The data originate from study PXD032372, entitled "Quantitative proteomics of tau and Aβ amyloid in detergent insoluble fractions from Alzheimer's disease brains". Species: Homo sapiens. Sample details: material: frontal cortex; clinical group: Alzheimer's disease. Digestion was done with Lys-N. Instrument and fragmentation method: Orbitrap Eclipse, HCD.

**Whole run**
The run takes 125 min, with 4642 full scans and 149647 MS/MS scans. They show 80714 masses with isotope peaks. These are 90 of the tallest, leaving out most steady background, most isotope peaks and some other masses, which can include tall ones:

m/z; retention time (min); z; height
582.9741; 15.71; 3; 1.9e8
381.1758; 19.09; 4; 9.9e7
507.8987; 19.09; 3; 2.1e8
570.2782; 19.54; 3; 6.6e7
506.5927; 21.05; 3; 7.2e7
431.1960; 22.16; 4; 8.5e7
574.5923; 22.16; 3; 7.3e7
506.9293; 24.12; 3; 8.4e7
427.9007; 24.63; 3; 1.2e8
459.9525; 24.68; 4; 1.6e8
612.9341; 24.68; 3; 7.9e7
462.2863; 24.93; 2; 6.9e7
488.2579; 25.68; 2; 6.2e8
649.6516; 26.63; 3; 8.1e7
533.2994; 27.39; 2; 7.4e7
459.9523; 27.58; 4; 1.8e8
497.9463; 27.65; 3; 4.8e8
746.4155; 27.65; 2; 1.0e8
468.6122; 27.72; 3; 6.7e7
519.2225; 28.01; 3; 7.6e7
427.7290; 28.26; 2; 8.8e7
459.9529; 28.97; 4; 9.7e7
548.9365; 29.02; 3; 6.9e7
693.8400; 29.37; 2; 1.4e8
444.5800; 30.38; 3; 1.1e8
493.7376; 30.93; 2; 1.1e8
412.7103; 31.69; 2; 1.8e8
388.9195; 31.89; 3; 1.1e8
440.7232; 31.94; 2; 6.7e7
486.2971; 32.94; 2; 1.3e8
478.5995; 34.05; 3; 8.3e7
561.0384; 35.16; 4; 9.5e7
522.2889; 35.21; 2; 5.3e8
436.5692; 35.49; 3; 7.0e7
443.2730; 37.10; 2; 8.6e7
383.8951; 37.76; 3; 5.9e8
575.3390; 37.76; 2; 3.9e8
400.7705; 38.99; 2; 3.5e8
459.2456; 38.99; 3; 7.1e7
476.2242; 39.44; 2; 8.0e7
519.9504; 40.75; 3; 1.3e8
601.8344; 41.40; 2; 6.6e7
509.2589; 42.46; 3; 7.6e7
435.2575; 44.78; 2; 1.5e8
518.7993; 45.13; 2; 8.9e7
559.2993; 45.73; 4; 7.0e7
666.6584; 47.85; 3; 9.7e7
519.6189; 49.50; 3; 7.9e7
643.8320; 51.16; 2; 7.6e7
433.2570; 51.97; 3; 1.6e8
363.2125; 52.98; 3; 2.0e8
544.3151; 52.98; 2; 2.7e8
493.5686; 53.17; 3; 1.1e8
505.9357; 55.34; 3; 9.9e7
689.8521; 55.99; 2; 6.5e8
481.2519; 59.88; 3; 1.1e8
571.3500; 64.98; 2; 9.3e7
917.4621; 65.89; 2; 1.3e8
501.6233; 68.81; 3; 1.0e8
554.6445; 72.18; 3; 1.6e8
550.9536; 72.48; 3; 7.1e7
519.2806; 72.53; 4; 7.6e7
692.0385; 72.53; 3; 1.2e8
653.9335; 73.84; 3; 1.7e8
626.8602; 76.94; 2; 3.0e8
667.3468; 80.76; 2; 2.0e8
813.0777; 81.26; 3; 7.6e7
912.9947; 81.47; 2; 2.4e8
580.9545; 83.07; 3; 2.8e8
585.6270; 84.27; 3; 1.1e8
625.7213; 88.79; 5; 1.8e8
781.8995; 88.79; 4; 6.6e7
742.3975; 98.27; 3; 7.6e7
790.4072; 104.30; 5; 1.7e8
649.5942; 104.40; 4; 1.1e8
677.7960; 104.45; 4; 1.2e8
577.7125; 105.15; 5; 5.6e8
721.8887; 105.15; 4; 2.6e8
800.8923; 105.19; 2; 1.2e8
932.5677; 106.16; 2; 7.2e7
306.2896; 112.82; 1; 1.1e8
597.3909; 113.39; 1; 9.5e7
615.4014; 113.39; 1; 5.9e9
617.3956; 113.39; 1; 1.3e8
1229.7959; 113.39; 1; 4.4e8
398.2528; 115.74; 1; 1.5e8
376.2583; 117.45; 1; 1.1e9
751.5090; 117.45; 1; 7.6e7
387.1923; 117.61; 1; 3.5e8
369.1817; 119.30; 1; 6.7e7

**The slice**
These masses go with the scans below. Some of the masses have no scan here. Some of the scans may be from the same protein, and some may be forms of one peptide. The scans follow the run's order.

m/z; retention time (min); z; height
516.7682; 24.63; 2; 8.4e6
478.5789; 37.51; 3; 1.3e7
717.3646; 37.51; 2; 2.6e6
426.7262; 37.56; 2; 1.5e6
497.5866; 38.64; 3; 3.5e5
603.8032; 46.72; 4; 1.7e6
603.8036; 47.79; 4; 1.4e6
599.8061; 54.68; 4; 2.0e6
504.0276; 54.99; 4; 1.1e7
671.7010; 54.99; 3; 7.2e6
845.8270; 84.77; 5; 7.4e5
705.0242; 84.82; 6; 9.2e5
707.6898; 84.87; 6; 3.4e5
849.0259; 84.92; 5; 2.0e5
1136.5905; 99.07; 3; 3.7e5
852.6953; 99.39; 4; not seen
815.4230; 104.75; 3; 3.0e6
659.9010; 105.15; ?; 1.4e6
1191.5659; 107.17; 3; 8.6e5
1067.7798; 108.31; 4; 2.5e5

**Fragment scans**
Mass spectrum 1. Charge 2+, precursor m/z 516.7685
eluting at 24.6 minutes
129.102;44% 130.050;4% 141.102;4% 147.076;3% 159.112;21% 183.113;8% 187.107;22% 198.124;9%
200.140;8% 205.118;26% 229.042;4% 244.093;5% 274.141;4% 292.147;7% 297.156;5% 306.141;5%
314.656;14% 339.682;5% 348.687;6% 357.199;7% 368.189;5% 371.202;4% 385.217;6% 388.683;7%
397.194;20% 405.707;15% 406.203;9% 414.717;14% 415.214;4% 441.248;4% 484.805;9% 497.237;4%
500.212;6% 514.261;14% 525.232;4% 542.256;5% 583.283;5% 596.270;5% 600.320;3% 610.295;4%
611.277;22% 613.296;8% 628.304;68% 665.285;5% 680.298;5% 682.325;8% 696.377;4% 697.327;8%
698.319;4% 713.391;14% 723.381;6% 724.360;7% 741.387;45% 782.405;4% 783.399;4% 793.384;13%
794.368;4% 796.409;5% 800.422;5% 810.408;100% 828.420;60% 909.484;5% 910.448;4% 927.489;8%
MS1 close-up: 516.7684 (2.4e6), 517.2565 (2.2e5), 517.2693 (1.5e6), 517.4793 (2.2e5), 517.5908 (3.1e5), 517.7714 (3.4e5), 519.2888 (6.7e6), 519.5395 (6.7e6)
Fragment assignments:
| m/z | ion |
|---|---|
| 205.118 | y2 +VS |
| 292.147 | y3 +S |
| 200.140 | b2 +KA |
| 385.217 | b4 +GQ |
| 514.261 | b5 +E |
| 628.304 | b6 +N |
| 314.656 | b6 2+ |
| 741.387 | b7 +I |
| 371.202 | b7 2+ |
| 828.420 | b8 +S |
| 414.717 | b8 2+ |
| 927.489 | b9 +V |
| 187.107 | y2-H2O |
| 274.141 | y3-H2O |
| 183.113 | b2-NH3 |
| 368.189 | b4-NH3 |
| 497.237 | b5-NH3 |
| 610.295 | b6-H2O |
| 611.277 | b6-NH3 |
| 306.141 | b6-NH3 2+ |
| 723.381 | b7-H2O |
| 724.360 | b7-NH3 |
| 810.408 | b8-H2O |
| 405.707 | b8-H2O 2+ |
| 406.203 | b8-NH3 2+ |
| 909.484 | b9-H2O |
| 713.391 | a7 |
| 800.422 | a8 |
| 244.093 | int EN |
Top hit: KAGQENISVS 99%
Source protein: Sodium/potassium-transporting ATPase subunit alpha-2 (ATP1A2, P50993)

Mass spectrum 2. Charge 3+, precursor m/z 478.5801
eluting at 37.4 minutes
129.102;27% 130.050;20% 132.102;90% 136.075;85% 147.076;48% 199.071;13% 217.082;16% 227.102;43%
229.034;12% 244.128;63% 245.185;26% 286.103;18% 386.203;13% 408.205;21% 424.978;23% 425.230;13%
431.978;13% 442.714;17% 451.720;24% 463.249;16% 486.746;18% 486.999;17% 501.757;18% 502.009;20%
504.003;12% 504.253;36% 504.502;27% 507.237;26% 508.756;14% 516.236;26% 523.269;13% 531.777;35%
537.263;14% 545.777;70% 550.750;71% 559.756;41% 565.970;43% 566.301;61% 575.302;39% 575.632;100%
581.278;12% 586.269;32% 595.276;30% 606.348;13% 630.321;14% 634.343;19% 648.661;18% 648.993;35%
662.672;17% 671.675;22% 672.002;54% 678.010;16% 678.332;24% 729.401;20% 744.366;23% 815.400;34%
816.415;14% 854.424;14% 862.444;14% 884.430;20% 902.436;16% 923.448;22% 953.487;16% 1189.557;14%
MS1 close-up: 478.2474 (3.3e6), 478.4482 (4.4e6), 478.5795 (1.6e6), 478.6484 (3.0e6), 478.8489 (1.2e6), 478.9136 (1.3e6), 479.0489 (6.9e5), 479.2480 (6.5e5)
Fragment assignments:
| m/z | ion |
|---|---|
| 132.102 | y1 +L |
| 245.185 | y2 +L |
| 744.366 | b7 |
| 815.400 | b8 +A |
| 408.205 | b8 2+ |
| 902.436 | b9 +S |
| 451.720 | b9 2+ |
| 516.236 | b10 2+ +E |
| 559.756 | b11 2+ +S |
| 1189.557 | b12 +A |
| 595.276 | b12 2+ |
| 884.430 | b9-H2O |
| 442.714 | b9-H2O 2+ |
| 507.237 | b10-H2O 2+ |
| 550.750 | b11-H2O 2+ |
| 586.269 | b12-H2O 2+ |
Top hit: KRDTAGDASESALL 99%
Source protein: Sodium/potassium-transporting ATPase subunit alpha-2 (ATP1A2, P50993)

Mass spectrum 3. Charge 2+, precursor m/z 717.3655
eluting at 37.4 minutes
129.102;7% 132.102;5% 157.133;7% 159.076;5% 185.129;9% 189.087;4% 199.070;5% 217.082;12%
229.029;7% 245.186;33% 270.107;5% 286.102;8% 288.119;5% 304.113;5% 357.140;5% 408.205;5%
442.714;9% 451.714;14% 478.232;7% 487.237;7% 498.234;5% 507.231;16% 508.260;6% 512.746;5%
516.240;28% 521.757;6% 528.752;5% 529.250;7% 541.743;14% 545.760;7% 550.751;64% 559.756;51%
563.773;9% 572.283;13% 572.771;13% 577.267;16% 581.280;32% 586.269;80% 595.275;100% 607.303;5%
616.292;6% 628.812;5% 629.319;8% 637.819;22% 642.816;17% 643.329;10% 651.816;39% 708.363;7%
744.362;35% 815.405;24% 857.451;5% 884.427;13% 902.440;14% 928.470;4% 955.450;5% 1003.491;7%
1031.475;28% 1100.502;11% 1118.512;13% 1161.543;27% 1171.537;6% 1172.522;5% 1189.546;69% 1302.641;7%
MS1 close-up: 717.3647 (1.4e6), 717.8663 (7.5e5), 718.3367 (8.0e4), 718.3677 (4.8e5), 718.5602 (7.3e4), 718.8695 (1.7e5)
Same neutral mass as scan 2, in a different charge state and at about the same time. Shared peaks include scan 2's b9, b9 2+, b10 2+, b11 2+, b12, b12 2+, y1 and y2.
Fragment assignments:
| m/z | ion |
|---|---|
| 132.102 | y1 +L |
| 245.186 | y2 +L |
| 744.362 | b7 |
| 815.405 | b8 +A |
| 408.205 | b8 2+ |
| 902.440 | b9 +S |
| 451.714 | b9 2+ |
| 1031.475 | b10 +E |
| 516.240 | b10 2+ |
| 1118.512 | b11 +S |
| 559.756 | b11 2+ |
| 1189.546 | b12 +A |
| 595.275 | b12 2+ |
| 1302.641 | b13 +L |
| 651.816 | b13 2+ |
| 884.427 | b9-H2O |
| 442.714 | b9-H2O 2+ |
| 507.231 | b10-H2O 2+ |
| 1100.502 | b11-H2O |
| 550.751 | b11-H2O 2+ |
| 1171.537 | b12-H2O |
| 1172.522 | b12-NH3 |
| 586.269 | b12-H2O 2+ |
| 642.816 | b13-H2O 2+ |
| 1161.543 | a12 |
| 708.363 | parent-H2O 2+ |
| 157.133 | int AL-CO |
| 159.076 | int AS |
| 185.129 | int AL |
| 189.087 | int DT-CO |
| 199.070 | int DT-H2O |
| 217.082 | int DT |
| 270.107 | int DTA-H2O |
| 286.102 | int SES-H2O |
| 288.119 | int DTA |
| 304.113 | int SES |
Top hit: KRDTAGDASESALL 99%
Source protein: Sodium/potassium-transporting ATPase subunit alpha-2 (ATP1A2, P50993)

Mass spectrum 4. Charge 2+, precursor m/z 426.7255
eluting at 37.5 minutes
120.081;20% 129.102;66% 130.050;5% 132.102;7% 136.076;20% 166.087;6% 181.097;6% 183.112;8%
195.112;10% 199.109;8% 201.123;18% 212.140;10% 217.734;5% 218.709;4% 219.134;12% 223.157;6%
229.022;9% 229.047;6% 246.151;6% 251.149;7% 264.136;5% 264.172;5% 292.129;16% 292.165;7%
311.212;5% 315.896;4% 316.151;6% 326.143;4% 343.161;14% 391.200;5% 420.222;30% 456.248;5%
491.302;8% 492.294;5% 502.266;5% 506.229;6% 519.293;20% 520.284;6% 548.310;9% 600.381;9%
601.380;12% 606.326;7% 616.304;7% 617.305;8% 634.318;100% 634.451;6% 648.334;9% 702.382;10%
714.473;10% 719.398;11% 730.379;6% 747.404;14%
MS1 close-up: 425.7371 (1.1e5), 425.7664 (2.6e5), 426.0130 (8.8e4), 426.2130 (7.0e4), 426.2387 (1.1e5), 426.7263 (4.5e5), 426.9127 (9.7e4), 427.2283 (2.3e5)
Fragment assignments:
| m/z | ion |
|---|---|
| 219.134 | y2 +LS |
| 292.165 | b2 +KY |
| 420.222 | b3 +Q |
| 519.293 | b4 +V |
| 634.318 | b5 +D |
| 747.404 | b6 +L |
| 201.123 | y2-H2O |
| 316.151 | y3-H2O |
| 502.266 | b4-NH3 |
| 616.304 | b5-H2O |
| 730.379 | b6-NH3 |
| 264.172 | a2 |
| 606.326 | a5 |
| 264.136 | int YQ-CO |
| 292.129 | int YQ |
| 343.161 | int QVD |
| 391.200 | int YQV |
| 456.248 | int QVDL |
| 136.076 | Y immonium |
Top hit: KYQVDLS 90%
Source protein: Sodium/potassium-transporting ATPase subunit alpha-2 (ATP1A2, P50993)

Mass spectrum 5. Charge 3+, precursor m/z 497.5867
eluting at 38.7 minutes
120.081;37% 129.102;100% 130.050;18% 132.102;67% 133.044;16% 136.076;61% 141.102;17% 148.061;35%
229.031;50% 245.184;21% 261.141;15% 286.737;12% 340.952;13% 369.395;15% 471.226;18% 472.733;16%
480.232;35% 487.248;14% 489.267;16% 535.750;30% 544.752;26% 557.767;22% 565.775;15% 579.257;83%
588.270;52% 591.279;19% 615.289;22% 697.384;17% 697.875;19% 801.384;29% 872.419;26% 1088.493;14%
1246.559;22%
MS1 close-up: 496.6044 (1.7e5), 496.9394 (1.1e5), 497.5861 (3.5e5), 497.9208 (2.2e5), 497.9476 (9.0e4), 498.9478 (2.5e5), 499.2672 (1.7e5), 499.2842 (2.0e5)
Fragment assignments:
| m/z | ion |
|---|---|
| 132.102 | y1 +L |
| 245.184 | y2 +L |
| 801.384 | b7 |
| 872.419 | b8 +A |
| 480.232 | b9 2+ +S |
| 1088.493 | b10 +E |
| 544.752 | b10 2+ |
| 588.270 | b11 2+ +S |
| 1246.559 | b12 +A |
| 471.226 | b9-H2O 2+ |
| 535.750 | b10-H2O 2+ |
| 579.257 | b11-H2O 2+ |
Top hit: KRDTAGD(+57.02)ASESALL 35%; or KRD(+57.02)TAGDASESALL 30%
The doubt is over which residue is modified.
Source protein: Sodium/potassium-transporting ATPase subunit alpha-2 (ATP1A2, P50993), if the peptide is right

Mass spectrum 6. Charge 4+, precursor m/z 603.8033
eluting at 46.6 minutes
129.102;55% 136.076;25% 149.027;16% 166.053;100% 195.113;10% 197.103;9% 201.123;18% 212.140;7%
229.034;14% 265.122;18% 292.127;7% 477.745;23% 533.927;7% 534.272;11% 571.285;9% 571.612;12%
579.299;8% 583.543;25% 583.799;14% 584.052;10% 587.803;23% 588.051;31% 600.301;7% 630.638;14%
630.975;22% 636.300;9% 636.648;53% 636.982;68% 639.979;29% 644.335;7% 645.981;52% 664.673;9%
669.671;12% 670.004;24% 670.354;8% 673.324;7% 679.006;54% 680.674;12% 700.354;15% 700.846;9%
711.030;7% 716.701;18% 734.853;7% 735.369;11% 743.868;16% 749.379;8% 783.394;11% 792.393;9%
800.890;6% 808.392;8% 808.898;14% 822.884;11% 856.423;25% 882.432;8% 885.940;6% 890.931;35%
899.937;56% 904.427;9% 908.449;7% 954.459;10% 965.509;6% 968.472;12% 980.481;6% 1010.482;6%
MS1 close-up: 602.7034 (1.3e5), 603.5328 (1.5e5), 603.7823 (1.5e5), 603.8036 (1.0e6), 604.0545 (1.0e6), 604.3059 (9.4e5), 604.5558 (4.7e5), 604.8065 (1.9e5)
Fragment assignments:
| m/z | ion |
|---|---|
| 166.053 | y1 +M(+15.99) |
| 265.122 | y2 +V |
| 700.354 | b11 2+ |
| 743.868 | b12 2+ +S |
| 792.393 | b13 2+ +P |
| 856.423 | b14 2+ +Q |
| 571.285 | b14 3+ |
| 899.937 | b15 2+ +S |
| 600.301 | b15 3+ |
| 968.472 | b16 2+ +H |
| 645.981 | b16 3+ |
| 679.006 | b17 3+ +V |
| 716.701 | b18 3+ +L |
| 201.123 | y2-CH4SO |
| 734.853 | b12-H2O 2+ |
| 783.394 | b13-H2O 2+ |
| 890.931 | b15-H2O 2+ |
| 587.803 | parent-CH4SO 4+ |
| 292.127 | int YQ |
| 136.076 | Y immonium |
| 588.051 | parent-CH4SO 4+ isotope |
Top hit: KYQLSIHEREDSPQSHVLVM(+15.99) 90%
Source protein: Sodium/potassium-transporting ATPase subunit alpha-2 (ATP1A2, P50993)

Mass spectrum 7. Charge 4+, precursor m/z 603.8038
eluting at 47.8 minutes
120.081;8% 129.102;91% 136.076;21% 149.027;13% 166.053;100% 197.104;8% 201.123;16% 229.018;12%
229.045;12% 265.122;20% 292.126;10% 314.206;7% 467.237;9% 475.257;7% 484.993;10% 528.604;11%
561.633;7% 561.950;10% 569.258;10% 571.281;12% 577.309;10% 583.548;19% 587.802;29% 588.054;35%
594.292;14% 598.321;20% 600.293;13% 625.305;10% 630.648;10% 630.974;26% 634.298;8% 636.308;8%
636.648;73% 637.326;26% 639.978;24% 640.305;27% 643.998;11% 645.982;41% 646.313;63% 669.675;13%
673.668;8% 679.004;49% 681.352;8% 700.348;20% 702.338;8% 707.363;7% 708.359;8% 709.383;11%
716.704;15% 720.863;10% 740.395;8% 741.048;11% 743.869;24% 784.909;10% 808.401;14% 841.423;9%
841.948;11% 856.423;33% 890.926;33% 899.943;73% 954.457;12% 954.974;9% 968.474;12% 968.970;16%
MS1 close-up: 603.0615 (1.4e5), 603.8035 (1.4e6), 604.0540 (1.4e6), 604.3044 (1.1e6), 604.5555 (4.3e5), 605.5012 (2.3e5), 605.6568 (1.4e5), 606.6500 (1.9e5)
Same precursor as scan 6. Recurring here: scan 6's b15 2+, b15 3+, b16 2+, b16 3+, b17 3+, b18 3+, y1 and y2.
Fragment assignments:
| m/z | ion |
|---|---|
| 166.053 | y1 +M(+15.99) |
| 265.122 | y2 +V |
| 700.348 | b11 2+ |
| 467.237 | b11 3+ |
| 743.869 | b12 2+ +S |
| 528.604 | b13 3+ +P |
| 856.423 | b14 2+ +Q |
| 571.281 | b14 3+ |
| 899.943 | b15 2+ +S |
| 600.293 | b15 3+ |
| 968.474 | b16 2+ +H |
| 645.982 | b16 3+ |
| 679.004 | b17 3+ +V |
| 716.704 | b18 3+ +L |
| 201.123 | y2-CH4SO |
| 314.206 | y3-CH4SO |
| 890.926 | b15-H2O 2+ |
| 587.802 | parent-CH4SO 4+ |
| 136.076 | Y immonium |
| 588.054 | parent-CH4SO 4+ isotope |
| 646.313 | b16 3+ isotope |
| 968.970 | b16 2+ isotope |
Top hit: KYQLSIHEREDSPQSHVLVM(+15.99) 90%
Source protein: Sodium/potassium-transporting ATPase subunit alpha-2 (ATP1A2, P50993)

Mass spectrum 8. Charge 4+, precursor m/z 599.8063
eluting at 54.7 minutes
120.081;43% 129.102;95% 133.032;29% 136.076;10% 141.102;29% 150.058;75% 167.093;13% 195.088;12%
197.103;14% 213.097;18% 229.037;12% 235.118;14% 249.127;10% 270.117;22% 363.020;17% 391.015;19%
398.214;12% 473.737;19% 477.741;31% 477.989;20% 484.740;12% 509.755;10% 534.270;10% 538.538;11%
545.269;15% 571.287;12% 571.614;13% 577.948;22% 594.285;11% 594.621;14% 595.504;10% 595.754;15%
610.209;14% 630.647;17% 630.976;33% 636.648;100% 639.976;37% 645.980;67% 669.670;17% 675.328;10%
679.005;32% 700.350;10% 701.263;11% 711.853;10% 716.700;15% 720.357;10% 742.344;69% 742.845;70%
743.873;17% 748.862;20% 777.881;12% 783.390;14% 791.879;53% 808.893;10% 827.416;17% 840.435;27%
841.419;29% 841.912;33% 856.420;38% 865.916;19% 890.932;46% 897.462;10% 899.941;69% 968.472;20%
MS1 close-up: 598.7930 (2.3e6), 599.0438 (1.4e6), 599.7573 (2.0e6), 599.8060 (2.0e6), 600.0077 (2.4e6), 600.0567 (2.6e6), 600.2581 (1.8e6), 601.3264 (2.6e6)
Relative to scan 6, the neutral mass is about 15.99 Da lighter. Recurring here: scan 6's b12 2+, b14 2+, b14 3+, b15 2+, b16 2+, b16 3+, b17 3+ and b18 3+. Moved by the same mass: scan 6's y2 to 249.127.
Fragment assignments:
| m/z | ion |
|---|---|
| 150.058 | y1 +M |
| 249.127 | y2 +V |
| 700.350 | b11 2+ |
| 743.873 | b12 2+ +S |
| 856.420 | b14 2+ +PQ |
| 571.287 | b14 3+ |
| 899.941 | b15 2+ +S |
| 968.472 | b16 2+ +H |
| 645.980 | b16 3+ |
| 679.005 | b17 3+ +V |
| 716.700 | b18 3+ +L |
| 398.214 | y7-H2O 2+ |
| 783.390 | b13-H2O 2+ |
| 890.932 | b15-H2O 2+ |
| 136.076 | Y immonium |
Top hit: KYQLSIHEREDSPQSHVLVM 90%
Source protein: Sodium/potassium-transporting ATPase subunit alpha-2 (ATP1A2, P50993)

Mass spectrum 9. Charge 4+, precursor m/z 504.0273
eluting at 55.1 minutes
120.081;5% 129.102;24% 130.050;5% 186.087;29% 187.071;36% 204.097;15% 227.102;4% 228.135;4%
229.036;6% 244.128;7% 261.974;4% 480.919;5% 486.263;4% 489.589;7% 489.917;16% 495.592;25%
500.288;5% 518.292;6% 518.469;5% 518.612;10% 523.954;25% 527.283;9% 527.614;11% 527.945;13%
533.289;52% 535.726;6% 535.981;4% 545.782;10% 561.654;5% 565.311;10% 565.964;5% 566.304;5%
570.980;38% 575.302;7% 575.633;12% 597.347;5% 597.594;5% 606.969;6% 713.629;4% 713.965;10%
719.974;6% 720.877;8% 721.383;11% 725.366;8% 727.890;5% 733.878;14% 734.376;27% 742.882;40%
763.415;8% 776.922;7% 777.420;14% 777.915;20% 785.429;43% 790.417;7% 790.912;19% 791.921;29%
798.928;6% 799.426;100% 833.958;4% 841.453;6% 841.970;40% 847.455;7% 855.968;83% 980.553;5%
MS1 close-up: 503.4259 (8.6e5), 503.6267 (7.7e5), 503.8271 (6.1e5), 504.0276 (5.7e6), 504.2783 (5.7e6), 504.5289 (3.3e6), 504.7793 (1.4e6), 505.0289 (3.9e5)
Fragment assignments:
| m/z | ion |
|---|---|
| 204.097 | y2 +QG |
| 980.553 | b9 |
| 742.882 | b13 2+ |
| 495.592 | b13 3+ |
| 799.426 | b14 2+ +I |
| 533.289 | b14 3+ |
| 855.968 | b15 2+ +L |
| 570.980 | b15 3+ |
| 186.087 | y2-H2O |
| 187.071 | y2-NH3 |
| 120.081 | b3-H2O 2+ |
| 733.878 | b13-H2O 2+ |
| 734.376 | b13-NH3 2+ |
| 790.417 | b14-H2O 2+ |
| 790.912 | b14-NH3 2+ |
| 847.455 | b15-NH3 2+ |
| 227.102 | int PE |
| 228.135 | int VQ |
Top hit: KGAPERILDRC(+57.02)STILVQG 90%
Source protein: Sodium/potassium-transporting ATPase subunit alpha-2 (ATP1A2, P50993)

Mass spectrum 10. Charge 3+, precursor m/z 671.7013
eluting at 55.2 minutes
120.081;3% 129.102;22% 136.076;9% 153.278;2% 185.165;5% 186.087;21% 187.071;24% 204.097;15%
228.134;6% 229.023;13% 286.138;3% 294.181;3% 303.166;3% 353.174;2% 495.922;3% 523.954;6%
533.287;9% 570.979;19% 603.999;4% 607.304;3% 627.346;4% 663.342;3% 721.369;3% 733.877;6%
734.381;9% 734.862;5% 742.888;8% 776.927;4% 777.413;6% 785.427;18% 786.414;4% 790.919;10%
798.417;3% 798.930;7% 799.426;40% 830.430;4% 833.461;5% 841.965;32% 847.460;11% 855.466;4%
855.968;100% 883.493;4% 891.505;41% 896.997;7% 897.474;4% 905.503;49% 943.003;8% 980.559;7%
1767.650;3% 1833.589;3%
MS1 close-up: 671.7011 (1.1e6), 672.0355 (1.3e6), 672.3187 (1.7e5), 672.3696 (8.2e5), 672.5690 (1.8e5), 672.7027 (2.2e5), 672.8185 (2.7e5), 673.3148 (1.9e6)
Same neutral mass as scan 9, at another charge and at about the same time. Recurring here: scan 9's b9, b13 2+, b14 2+, b15 2+ and y2.
Fragment assignments:
| m/z | ion |
|---|---|
| 204.097 | y2 +QG |
| 303.166 | y3 +V |
| 943.003 | y17 2+ |
| 980.559 | b9 |
| 742.888 | b13 2+ |
| 799.426 | b14 2+ +I |
| 855.968 | b15 2+ +L |
| 905.503 | b16 2+ +V |
| 186.087 | y2-H2O |
| 187.071 | y2-NH3 |
| 286.138 | y3-NH3 |
| 120.081 | b3-H2O 2+ |
| 733.877 | b13-H2O 2+ |
| 734.381 | b13-NH3 2+ |
| 790.919 | b14-NH3 2+ |
| 847.460 | b15-NH3 2+ |
| 896.997 | b16-NH3 2+ |
| 228.134 | int VQ |
Top hit: KGAPERILDRC(+57.02)STILVQG 90%
Source protein: Sodium/potassium-transporting ATPase subunit alpha-2 (ATP1A2, P50993)

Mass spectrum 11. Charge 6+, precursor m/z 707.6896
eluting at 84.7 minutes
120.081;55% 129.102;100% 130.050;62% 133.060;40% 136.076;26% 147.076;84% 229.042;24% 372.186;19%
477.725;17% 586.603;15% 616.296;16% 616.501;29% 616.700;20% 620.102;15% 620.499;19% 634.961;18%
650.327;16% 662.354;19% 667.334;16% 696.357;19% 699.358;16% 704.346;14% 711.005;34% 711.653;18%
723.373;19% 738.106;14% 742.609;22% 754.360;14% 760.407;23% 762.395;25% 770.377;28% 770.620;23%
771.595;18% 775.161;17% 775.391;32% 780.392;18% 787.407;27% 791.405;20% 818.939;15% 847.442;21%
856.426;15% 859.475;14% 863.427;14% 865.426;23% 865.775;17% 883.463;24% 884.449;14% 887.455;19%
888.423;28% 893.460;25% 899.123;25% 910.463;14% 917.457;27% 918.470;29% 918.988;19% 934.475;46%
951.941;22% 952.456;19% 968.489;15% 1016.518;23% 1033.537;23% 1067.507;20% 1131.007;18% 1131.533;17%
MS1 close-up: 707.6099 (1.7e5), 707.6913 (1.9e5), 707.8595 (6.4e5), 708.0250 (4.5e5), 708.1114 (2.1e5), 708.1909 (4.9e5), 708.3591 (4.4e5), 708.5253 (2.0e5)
Fragment assignments:
| m/z | ion |
|---|---|
| 147.076 | y1 +Q |
| 372.186 | y3 +PQ |
| 787.407 | y7 |
| 934.475 | y8 +F |
| 1033.537 | y9 +V |
| 477.725 | b9 2+ |
| 951.941 | b17 2+ |
| 634.961 | b17 3+ |
| 711.005 | b19 3+ +LD |
| 130.050 | y1-NH3 |
| 770.377 | y7-NH3 |
| 917.457 | y8-NH3 |
| 1016.518 | y9-NH3 |
| 120.081 | F immonium |
Top hit: KAC(+57.02)VVHGSDLKDM(+15.99)TSEQLDEILKNHTEIVFARTSPQQ 60%
Source protein: Sodium/potassium-transporting ATPase subunit alpha-2 (ATP1A2, P50993), if the peptide is right

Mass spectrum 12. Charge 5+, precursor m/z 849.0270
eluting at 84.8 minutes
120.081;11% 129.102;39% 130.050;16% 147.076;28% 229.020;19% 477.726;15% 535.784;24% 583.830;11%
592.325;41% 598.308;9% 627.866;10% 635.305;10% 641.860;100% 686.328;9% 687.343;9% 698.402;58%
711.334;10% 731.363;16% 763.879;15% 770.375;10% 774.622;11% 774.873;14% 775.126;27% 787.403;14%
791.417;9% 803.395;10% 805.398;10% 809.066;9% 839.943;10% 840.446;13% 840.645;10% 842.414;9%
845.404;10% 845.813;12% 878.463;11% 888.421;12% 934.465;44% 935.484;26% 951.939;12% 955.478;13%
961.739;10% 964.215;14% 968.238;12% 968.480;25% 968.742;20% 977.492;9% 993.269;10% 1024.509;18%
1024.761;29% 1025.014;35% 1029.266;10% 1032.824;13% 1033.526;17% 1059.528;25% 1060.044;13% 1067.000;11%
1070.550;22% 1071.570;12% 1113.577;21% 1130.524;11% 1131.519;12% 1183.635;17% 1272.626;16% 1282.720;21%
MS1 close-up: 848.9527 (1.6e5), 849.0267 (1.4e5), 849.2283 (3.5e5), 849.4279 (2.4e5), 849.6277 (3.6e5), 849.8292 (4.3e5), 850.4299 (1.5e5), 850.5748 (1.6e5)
Fragment assignments:
| m/z | ion |
|---|---|
| 147.076 | y1 +Q |
| 787.403 | y7 |
| 934.465 | y8 +F |
| 1033.526 | y9 +V |
| 878.463 | y15 2+ |
| 1113.577 | y19 2+ |
| 477.726 | b9 2+ |
| 598.308 | b11 2+ +LK |
| 951.939 | b17 2+ |
| 1130.524 | b20 2+ +LDE |
| 130.050 | y1-NH3 |
| 770.375 | y7-NH3 |
| 805.398 | y14-H2O 2+ |
| 120.081 | F immonium |
Top hit: KAC(+57.02)VVHGSDLKDM(+15.99)TSEQLDEILKNHTEIVFARTSPQQ 90%
Source protein: Sodium/potassium-transporting ATPase subunit alpha-2 (ATP1A2, P50993)

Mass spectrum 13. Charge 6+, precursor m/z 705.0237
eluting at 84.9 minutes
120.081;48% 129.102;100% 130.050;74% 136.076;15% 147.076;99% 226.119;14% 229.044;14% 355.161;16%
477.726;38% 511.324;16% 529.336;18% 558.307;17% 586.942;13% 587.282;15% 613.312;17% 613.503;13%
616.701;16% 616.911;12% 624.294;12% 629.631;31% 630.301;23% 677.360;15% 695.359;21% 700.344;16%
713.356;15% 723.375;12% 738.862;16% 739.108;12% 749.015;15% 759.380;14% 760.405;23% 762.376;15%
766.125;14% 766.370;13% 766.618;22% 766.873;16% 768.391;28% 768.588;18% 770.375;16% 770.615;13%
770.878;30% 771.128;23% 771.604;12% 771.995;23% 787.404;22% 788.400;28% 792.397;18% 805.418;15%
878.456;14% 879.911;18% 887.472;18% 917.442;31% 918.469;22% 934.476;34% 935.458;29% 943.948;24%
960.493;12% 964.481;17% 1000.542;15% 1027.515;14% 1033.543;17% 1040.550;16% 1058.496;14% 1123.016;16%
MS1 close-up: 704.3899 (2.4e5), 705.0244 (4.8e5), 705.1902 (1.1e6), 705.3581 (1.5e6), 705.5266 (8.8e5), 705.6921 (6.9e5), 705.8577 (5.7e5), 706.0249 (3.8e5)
Against scan 12, this peptide measures about 16.00 Da lighter. Recurring here: scan 12's b9 2+, y1, y7, y8, y9 and y15 2+. Moved by the same mass, divided by the ion's charge: scan 12's b17 2+ to 943.948.
Fragment assignments:
| m/z | ion |
|---|---|
| 147.076 | y1 +Q |
| 787.404 | y7 |
| 934.476 | y8 +F |
| 1033.543 | y9 +V |
| 878.456 | y15 2+ |
| 558.307 | b5 |
| 695.359 | b6 +H |
| 477.726 | b9 2+ +GSD |
| 879.911 | b16 2+ |
| 586.942 | b16 3+ |
| 943.948 | b17 2+ +Q |
| 629.631 | b17 3+ |
| 130.050 | y1-NH3 |
| 355.161 | y3-NH3 |
| 770.375 | y7-NH3 |
| 917.442 | y8-NH3 |
| 677.360 | b6-H2O |
| 120.081 | F immonium |
| 587.282 | b16 3+ isotope |
Top hit: KAC(+57.02)VVHGSDLKDMTSEQLDEILKNHTEIVFARTSPQQ 90%
Source protein: Sodium/potassium-transporting ATPase subunit alpha-2 (ATP1A2, P50993)

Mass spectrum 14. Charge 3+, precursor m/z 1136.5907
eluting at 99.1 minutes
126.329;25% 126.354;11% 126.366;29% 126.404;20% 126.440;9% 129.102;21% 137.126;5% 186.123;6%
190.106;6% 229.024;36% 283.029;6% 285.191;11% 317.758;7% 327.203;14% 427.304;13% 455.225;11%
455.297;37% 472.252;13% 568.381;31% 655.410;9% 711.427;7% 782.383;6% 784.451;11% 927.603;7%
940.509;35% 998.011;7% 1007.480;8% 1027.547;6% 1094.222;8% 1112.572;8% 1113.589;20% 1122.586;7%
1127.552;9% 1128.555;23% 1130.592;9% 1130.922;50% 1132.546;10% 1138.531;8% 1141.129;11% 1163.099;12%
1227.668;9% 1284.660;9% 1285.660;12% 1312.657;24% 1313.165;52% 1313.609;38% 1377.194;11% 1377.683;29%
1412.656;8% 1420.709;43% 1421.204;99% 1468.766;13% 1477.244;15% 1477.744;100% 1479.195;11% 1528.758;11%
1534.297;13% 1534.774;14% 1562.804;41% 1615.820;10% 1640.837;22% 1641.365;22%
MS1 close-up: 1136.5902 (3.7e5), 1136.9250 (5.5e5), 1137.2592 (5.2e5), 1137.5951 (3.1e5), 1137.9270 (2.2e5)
Fragment assignments:
| m/z | ion |
|---|---|
| 472.252 | y4 |
| 1128.555 | y10 |
| 1468.766 | y13 +LNI |
| 940.509 | y17 2+ |
| 998.011 | y18 2+ +D |
| 1312.657 | y24 2+ |
| 1377.194 | y25 2+ +E |
| 1420.709 | y26 2+ +S |
| 1477.244 | y27 2+ +I |
| 186.123 | b2 +KG |
| 285.191 | b3 +V |
| 455.297 | b5 +GI |
| 568.381 | b6 +I |
| 655.410 | b7 +S |
| 784.451 | b8 +E |
| 1284.660 | b13 |
| 1528.758 | b15 +ED |
| 455.225 | y4-NH3 |
| 427.304 | a5 |
| 1130.592 | parent-H2O 3+ |
| 1130.922 | parent-NH3 3+ |
| 327.203 | int GVGI |
| 1285.660 | b13 isotope |
| 1313.165 | y24 2+ isotope |
| 1421.204 | y26 2+ isotope |
Top hit: KGVGIISEGNETVEDIAARLNIPMSQVNPREA 90%
Source protein: Sodium/potassium-transporting ATPase subunit alpha-2 (ATP1A2, P50993)

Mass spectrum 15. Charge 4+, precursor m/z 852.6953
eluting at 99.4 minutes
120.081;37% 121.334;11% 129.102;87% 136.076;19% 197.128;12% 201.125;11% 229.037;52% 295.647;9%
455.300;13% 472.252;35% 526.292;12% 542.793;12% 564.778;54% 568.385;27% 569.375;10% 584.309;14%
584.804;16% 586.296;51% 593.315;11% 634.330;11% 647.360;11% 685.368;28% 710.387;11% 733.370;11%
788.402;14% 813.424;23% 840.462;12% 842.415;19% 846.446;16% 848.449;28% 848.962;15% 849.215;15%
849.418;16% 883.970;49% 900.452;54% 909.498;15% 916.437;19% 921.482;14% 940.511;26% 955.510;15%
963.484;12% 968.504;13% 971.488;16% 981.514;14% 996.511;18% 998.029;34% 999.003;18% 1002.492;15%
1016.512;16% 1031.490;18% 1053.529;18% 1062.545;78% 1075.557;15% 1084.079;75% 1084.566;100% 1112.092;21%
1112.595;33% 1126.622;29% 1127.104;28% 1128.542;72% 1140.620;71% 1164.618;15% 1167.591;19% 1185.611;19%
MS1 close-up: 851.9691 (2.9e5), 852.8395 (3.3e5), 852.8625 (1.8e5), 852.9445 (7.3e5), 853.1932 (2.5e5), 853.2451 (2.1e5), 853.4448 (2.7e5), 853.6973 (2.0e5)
The same neutral mass as scan 14, at another charge and at about the same time. Shared peaks include scan 14's b5, b6, y4, y10, y17 2+ and y18 2+.
Fragment assignments:
| m/z | ion |
|---|---|
| 472.252 | y4 |
| 586.296 | y5 +N |
| 685.368 | y6 +V |
| 813.424 | y7 +Q |
| 900.452 | y8 +S |
| 1031.490 | y9 +M |
| 1128.542 | y10 +P |
| 564.778 | y10 2+ |
| 848.449 | y15 2+ |
| 883.970 | y16 2+ +A |
| 940.511 | y17 2+ +I |
| 998.029 | y18 2+ +D |
| 1062.545 | y19 2+ +E |
| 1112.092 | y20 2+ +V |
| 455.300 | b5 |
| 568.385 | b6 +I |
| 955.510 | b10 |
| 1084.566 | b11 +E |
| 542.793 | b11 2+ |
| 1185.611 | b12 +T |
| 593.315 | b12 2+ |
| 1084.079 | b21 2+ |
| 1140.620 | b22 2+ +I |
| 1053.529 | y19-H2O 2+ |
| 1167.591 | b12-H2O |
| 584.309 | b12-H2O 2+ |
| 584.804 | b12-NH3 2+ |
| 634.330 | b13-NH3 2+ |
| 1075.557 | b21-NH3 2+ |
| 201.125 | int IS |
| 1112.595 | y20 2+ isotope |
Top hit: KGVGIISEGNETVEDIAARLNIPMSQVNPREA 99%
Source protein: Sodium/potassium-transporting ATPase subunit alpha-2 (ATP1A2, P50993)

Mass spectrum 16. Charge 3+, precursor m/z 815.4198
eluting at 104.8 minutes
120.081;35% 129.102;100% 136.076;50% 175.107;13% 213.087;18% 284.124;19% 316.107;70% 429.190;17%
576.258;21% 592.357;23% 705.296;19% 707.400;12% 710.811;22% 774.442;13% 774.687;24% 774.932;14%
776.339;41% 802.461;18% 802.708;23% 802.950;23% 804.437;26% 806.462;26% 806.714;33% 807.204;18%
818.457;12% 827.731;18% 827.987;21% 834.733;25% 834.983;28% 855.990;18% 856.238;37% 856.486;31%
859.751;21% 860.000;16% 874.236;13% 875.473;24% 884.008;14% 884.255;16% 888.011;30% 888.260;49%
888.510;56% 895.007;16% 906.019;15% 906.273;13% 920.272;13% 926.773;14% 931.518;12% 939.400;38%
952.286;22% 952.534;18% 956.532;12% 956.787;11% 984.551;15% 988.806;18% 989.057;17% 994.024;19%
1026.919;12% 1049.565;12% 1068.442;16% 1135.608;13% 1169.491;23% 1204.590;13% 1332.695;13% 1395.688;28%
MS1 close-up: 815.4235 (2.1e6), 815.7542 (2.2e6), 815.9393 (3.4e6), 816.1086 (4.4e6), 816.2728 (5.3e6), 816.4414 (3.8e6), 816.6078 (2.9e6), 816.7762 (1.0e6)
Fragment assignments:
| m/z | ion |
|---|---|
| 175.107 | y2 +VG |
| 952.534 | y10 |
| 1049.565 | y11 +P |
| 818.457 | b7 |
| 1395.688 | b12 |
| 994.024 | b18 2+ |
| 120.081 | F immonium |
Top hit: KLC(+57.02)FVGLMSMIDPPRAAVPDAVG 60%
Source protein: Sodium/potassium-transporting ATPase subunit alpha-2 (ATP1A2, P50993), if the peptide is right

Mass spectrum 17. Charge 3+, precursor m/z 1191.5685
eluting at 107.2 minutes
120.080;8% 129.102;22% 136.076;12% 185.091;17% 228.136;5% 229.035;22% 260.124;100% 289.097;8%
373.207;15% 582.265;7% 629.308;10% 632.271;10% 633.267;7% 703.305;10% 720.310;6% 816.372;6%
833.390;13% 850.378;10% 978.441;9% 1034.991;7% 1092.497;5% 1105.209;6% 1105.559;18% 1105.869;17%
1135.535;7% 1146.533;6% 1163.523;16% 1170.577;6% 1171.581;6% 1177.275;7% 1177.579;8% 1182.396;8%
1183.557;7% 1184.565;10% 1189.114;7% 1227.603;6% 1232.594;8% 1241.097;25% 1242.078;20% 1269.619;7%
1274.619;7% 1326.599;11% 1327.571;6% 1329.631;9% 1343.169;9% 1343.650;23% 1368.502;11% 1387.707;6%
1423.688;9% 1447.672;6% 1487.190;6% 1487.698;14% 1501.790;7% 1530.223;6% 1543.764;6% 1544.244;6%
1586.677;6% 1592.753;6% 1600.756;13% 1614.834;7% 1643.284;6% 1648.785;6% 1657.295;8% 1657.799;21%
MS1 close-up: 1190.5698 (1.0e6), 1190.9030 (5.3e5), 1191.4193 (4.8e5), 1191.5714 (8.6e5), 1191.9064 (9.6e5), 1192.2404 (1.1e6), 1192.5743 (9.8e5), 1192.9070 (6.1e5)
Fragment assignments:
| m/z | ion |
|---|---|
| 260.124 | y3 +PSG |
| 373.207 | y4 +L |
| 1592.753 | y29 2+ |
| 1105.869 | y30 3+ +M |
| 632.271 | b5 |
| 703.305 | b6 +A |
| 850.378 | b7 +F |
| 978.441 | b8 +Q |
| 1092.497 | b9 +N |
| 1163.523 | b10 +A |
| 582.265 | b10 2+ |
| 1326.599 | b11 +Y |
| 1586.677 | b13 +ME |
| 1184.565 | b21 2+ |
| 1241.097 | b22 2+ +L |
| 1269.619 | b23 2+ +G |
| 1343.169 | b24 2+ +F |
| 1487.190 | b26 2+ +C(+57.02)Q |
| 1600.756 | b28 2+ +LN |
| 1657.295 | b29 2+ +L |
| 720.310 | b12-H2O 2+ |
| 1232.594 | b22-NH3 2+ |
| 1648.785 | b29-NH3 2+ |
| 185.091 | int PS |
| 228.136 | int LN |
| 289.097 | int C(+57.02)Q |
| 120.080 | F immonium |
| 136.076 | Y immonium |
| 1487.698 | b26 2+ isotope |
| 1657.799 | b29 2+ isotope |
Top hit: KEMQDAFQNAYMELGGLGERVLGFC(+57.02)QLNLPSG 99%
Source protein: Sodium/potassium-transporting ATPase subunit alpha-2 (ATP1A2, P50993)

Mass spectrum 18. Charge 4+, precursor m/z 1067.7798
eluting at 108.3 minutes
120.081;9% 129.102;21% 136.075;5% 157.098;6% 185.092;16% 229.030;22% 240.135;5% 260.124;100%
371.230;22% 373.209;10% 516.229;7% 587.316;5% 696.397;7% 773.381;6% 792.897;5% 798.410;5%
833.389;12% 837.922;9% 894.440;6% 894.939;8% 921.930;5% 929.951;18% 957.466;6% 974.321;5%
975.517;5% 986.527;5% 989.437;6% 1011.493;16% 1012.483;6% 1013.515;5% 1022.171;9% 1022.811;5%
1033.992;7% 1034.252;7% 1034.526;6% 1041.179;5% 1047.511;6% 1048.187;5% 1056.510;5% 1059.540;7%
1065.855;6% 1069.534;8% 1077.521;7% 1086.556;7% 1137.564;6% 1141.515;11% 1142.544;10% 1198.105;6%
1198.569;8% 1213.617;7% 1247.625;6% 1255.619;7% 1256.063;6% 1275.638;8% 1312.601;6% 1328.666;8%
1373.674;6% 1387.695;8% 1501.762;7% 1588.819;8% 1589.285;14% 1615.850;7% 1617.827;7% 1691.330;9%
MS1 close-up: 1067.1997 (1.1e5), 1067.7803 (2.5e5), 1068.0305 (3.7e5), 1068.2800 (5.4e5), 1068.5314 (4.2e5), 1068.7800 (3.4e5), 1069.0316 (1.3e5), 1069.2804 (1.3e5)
Relative to scan 17, the neutral mass is about 695.41 Da heavier. Shared peaks include scan 17's y3 and y4. Shifted by that mass, divided by the ion's charge: that scan's b10 2+ to 929.951 (b16 2+ here), b22 2+ to 1588.819 (b28 2+ here).
Fragment assignments:
| m/z | ion |
|---|---|
| 260.124 | y3 +PSG |
| 373.209 | y4 +L |
| 371.230 | b3 +KEI |
| 696.397 | b6 +PLD |
| 773.381 | b13 2+ |
| 894.440 | b15 2+ +QN |
| 929.951 | b16 2+ +A |
| 1011.493 | b17 2+ +Y |
| 1141.515 | b19 2+ +ME |
| 1588.819 | b28 2+ |
| 1059.540 | b28 3+ |
| 240.135 | b2-H2O |
| 516.229 | int C(+57.02)QLN |
| 120.081 | F immonium |
| 136.075 | Y immonium |
| 894.939 | b15 2+ isotope |
Top hit: KEIPLDKEMQDAFQNAYMELGGLGERVLGFC(+57.02)QLNLPSG 90%
Source protein: Sodium/potassium-transporting ATPase subunit alpha-2 (ATP1A2, P50993)

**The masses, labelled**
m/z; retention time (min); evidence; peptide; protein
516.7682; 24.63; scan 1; KAGQENISVS; ATP1A2
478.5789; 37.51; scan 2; KRDTAGDASESALL; ATP1A2
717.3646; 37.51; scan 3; KRDTAGDASESALL; ATP1A2
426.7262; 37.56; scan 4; KYQVDLS; ATP1A2
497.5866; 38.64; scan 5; KRDTAGD(+57.02)ASESALL (only a guess); ATP1A2, if the peptide is right
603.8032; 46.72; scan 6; KYQLSIHEREDSPQSHVLVM(+15.99); ATP1A2
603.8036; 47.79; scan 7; KYQLSIHEREDSPQSHVLVM(+15.99); ATP1A2
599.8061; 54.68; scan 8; KYQLSIHEREDSPQSHVLVM; ATP1A2
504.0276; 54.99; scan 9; KGAPERILDRC(+57.02)STILVQG; ATP1A2
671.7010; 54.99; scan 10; KGAPERILDRC(+57.02)STILVQG; ATP1A2
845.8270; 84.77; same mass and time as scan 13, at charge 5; KAC(+57.02)VVHGSDLKDMTSEQLDEILKNHTEIVFARTSPQQ; ATP1A2
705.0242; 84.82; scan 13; KAC(+57.02)VVHGSDLKDMTSEQLDEILKNHTEIVFARTSPQQ; ATP1A2
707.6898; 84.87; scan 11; KAC(+57.02)VVHGSDLKDM(+15.99)TSEQLDEILKNHTEIVFARTSPQQ (uncertain); ATP1A2, if the peptide is right
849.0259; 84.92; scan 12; KAC(+57.02)VVHGSDLKDM(+15.99)TSEQLDEILKNHTEIVFARTSPQQ; ATP1A2
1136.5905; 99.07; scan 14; KGVGIISEGNETVEDIAARLNIPMSQVNPREA; ATP1A2
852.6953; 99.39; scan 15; KGVGIISEGNETVEDIAARLNIPMSQVNPREA; ATP1A2
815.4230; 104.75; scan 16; KLC(+57.02)FVGLMSMIDPPRAAVPDAVG (uncertain); ATP1A2, if the peptide is right
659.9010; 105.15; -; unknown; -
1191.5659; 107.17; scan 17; KEMQDAFQNAYMELGGLGERVLGFC(+57.02)QLNLPSG; ATP1A2
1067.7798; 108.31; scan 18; KEIPLDKEMQDAFQNAYMELGGLGERVLGFC(+57.02)QLNLPSG; ATP1A2

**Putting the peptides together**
- Scans 1, 2, 3, 4, 6, 7, 8, 9, 10, 12, 13, 14, 15, 17 and 18: 9 peptides of Sodium/potassium-transporting ATPase subunit alpha-2 (ATP1A2, P50993). These scans cover residues 52-58, 432-455, 485-560 and 626-694 of its 1020 residues. Scans 5, 11 and 16 may belong here too.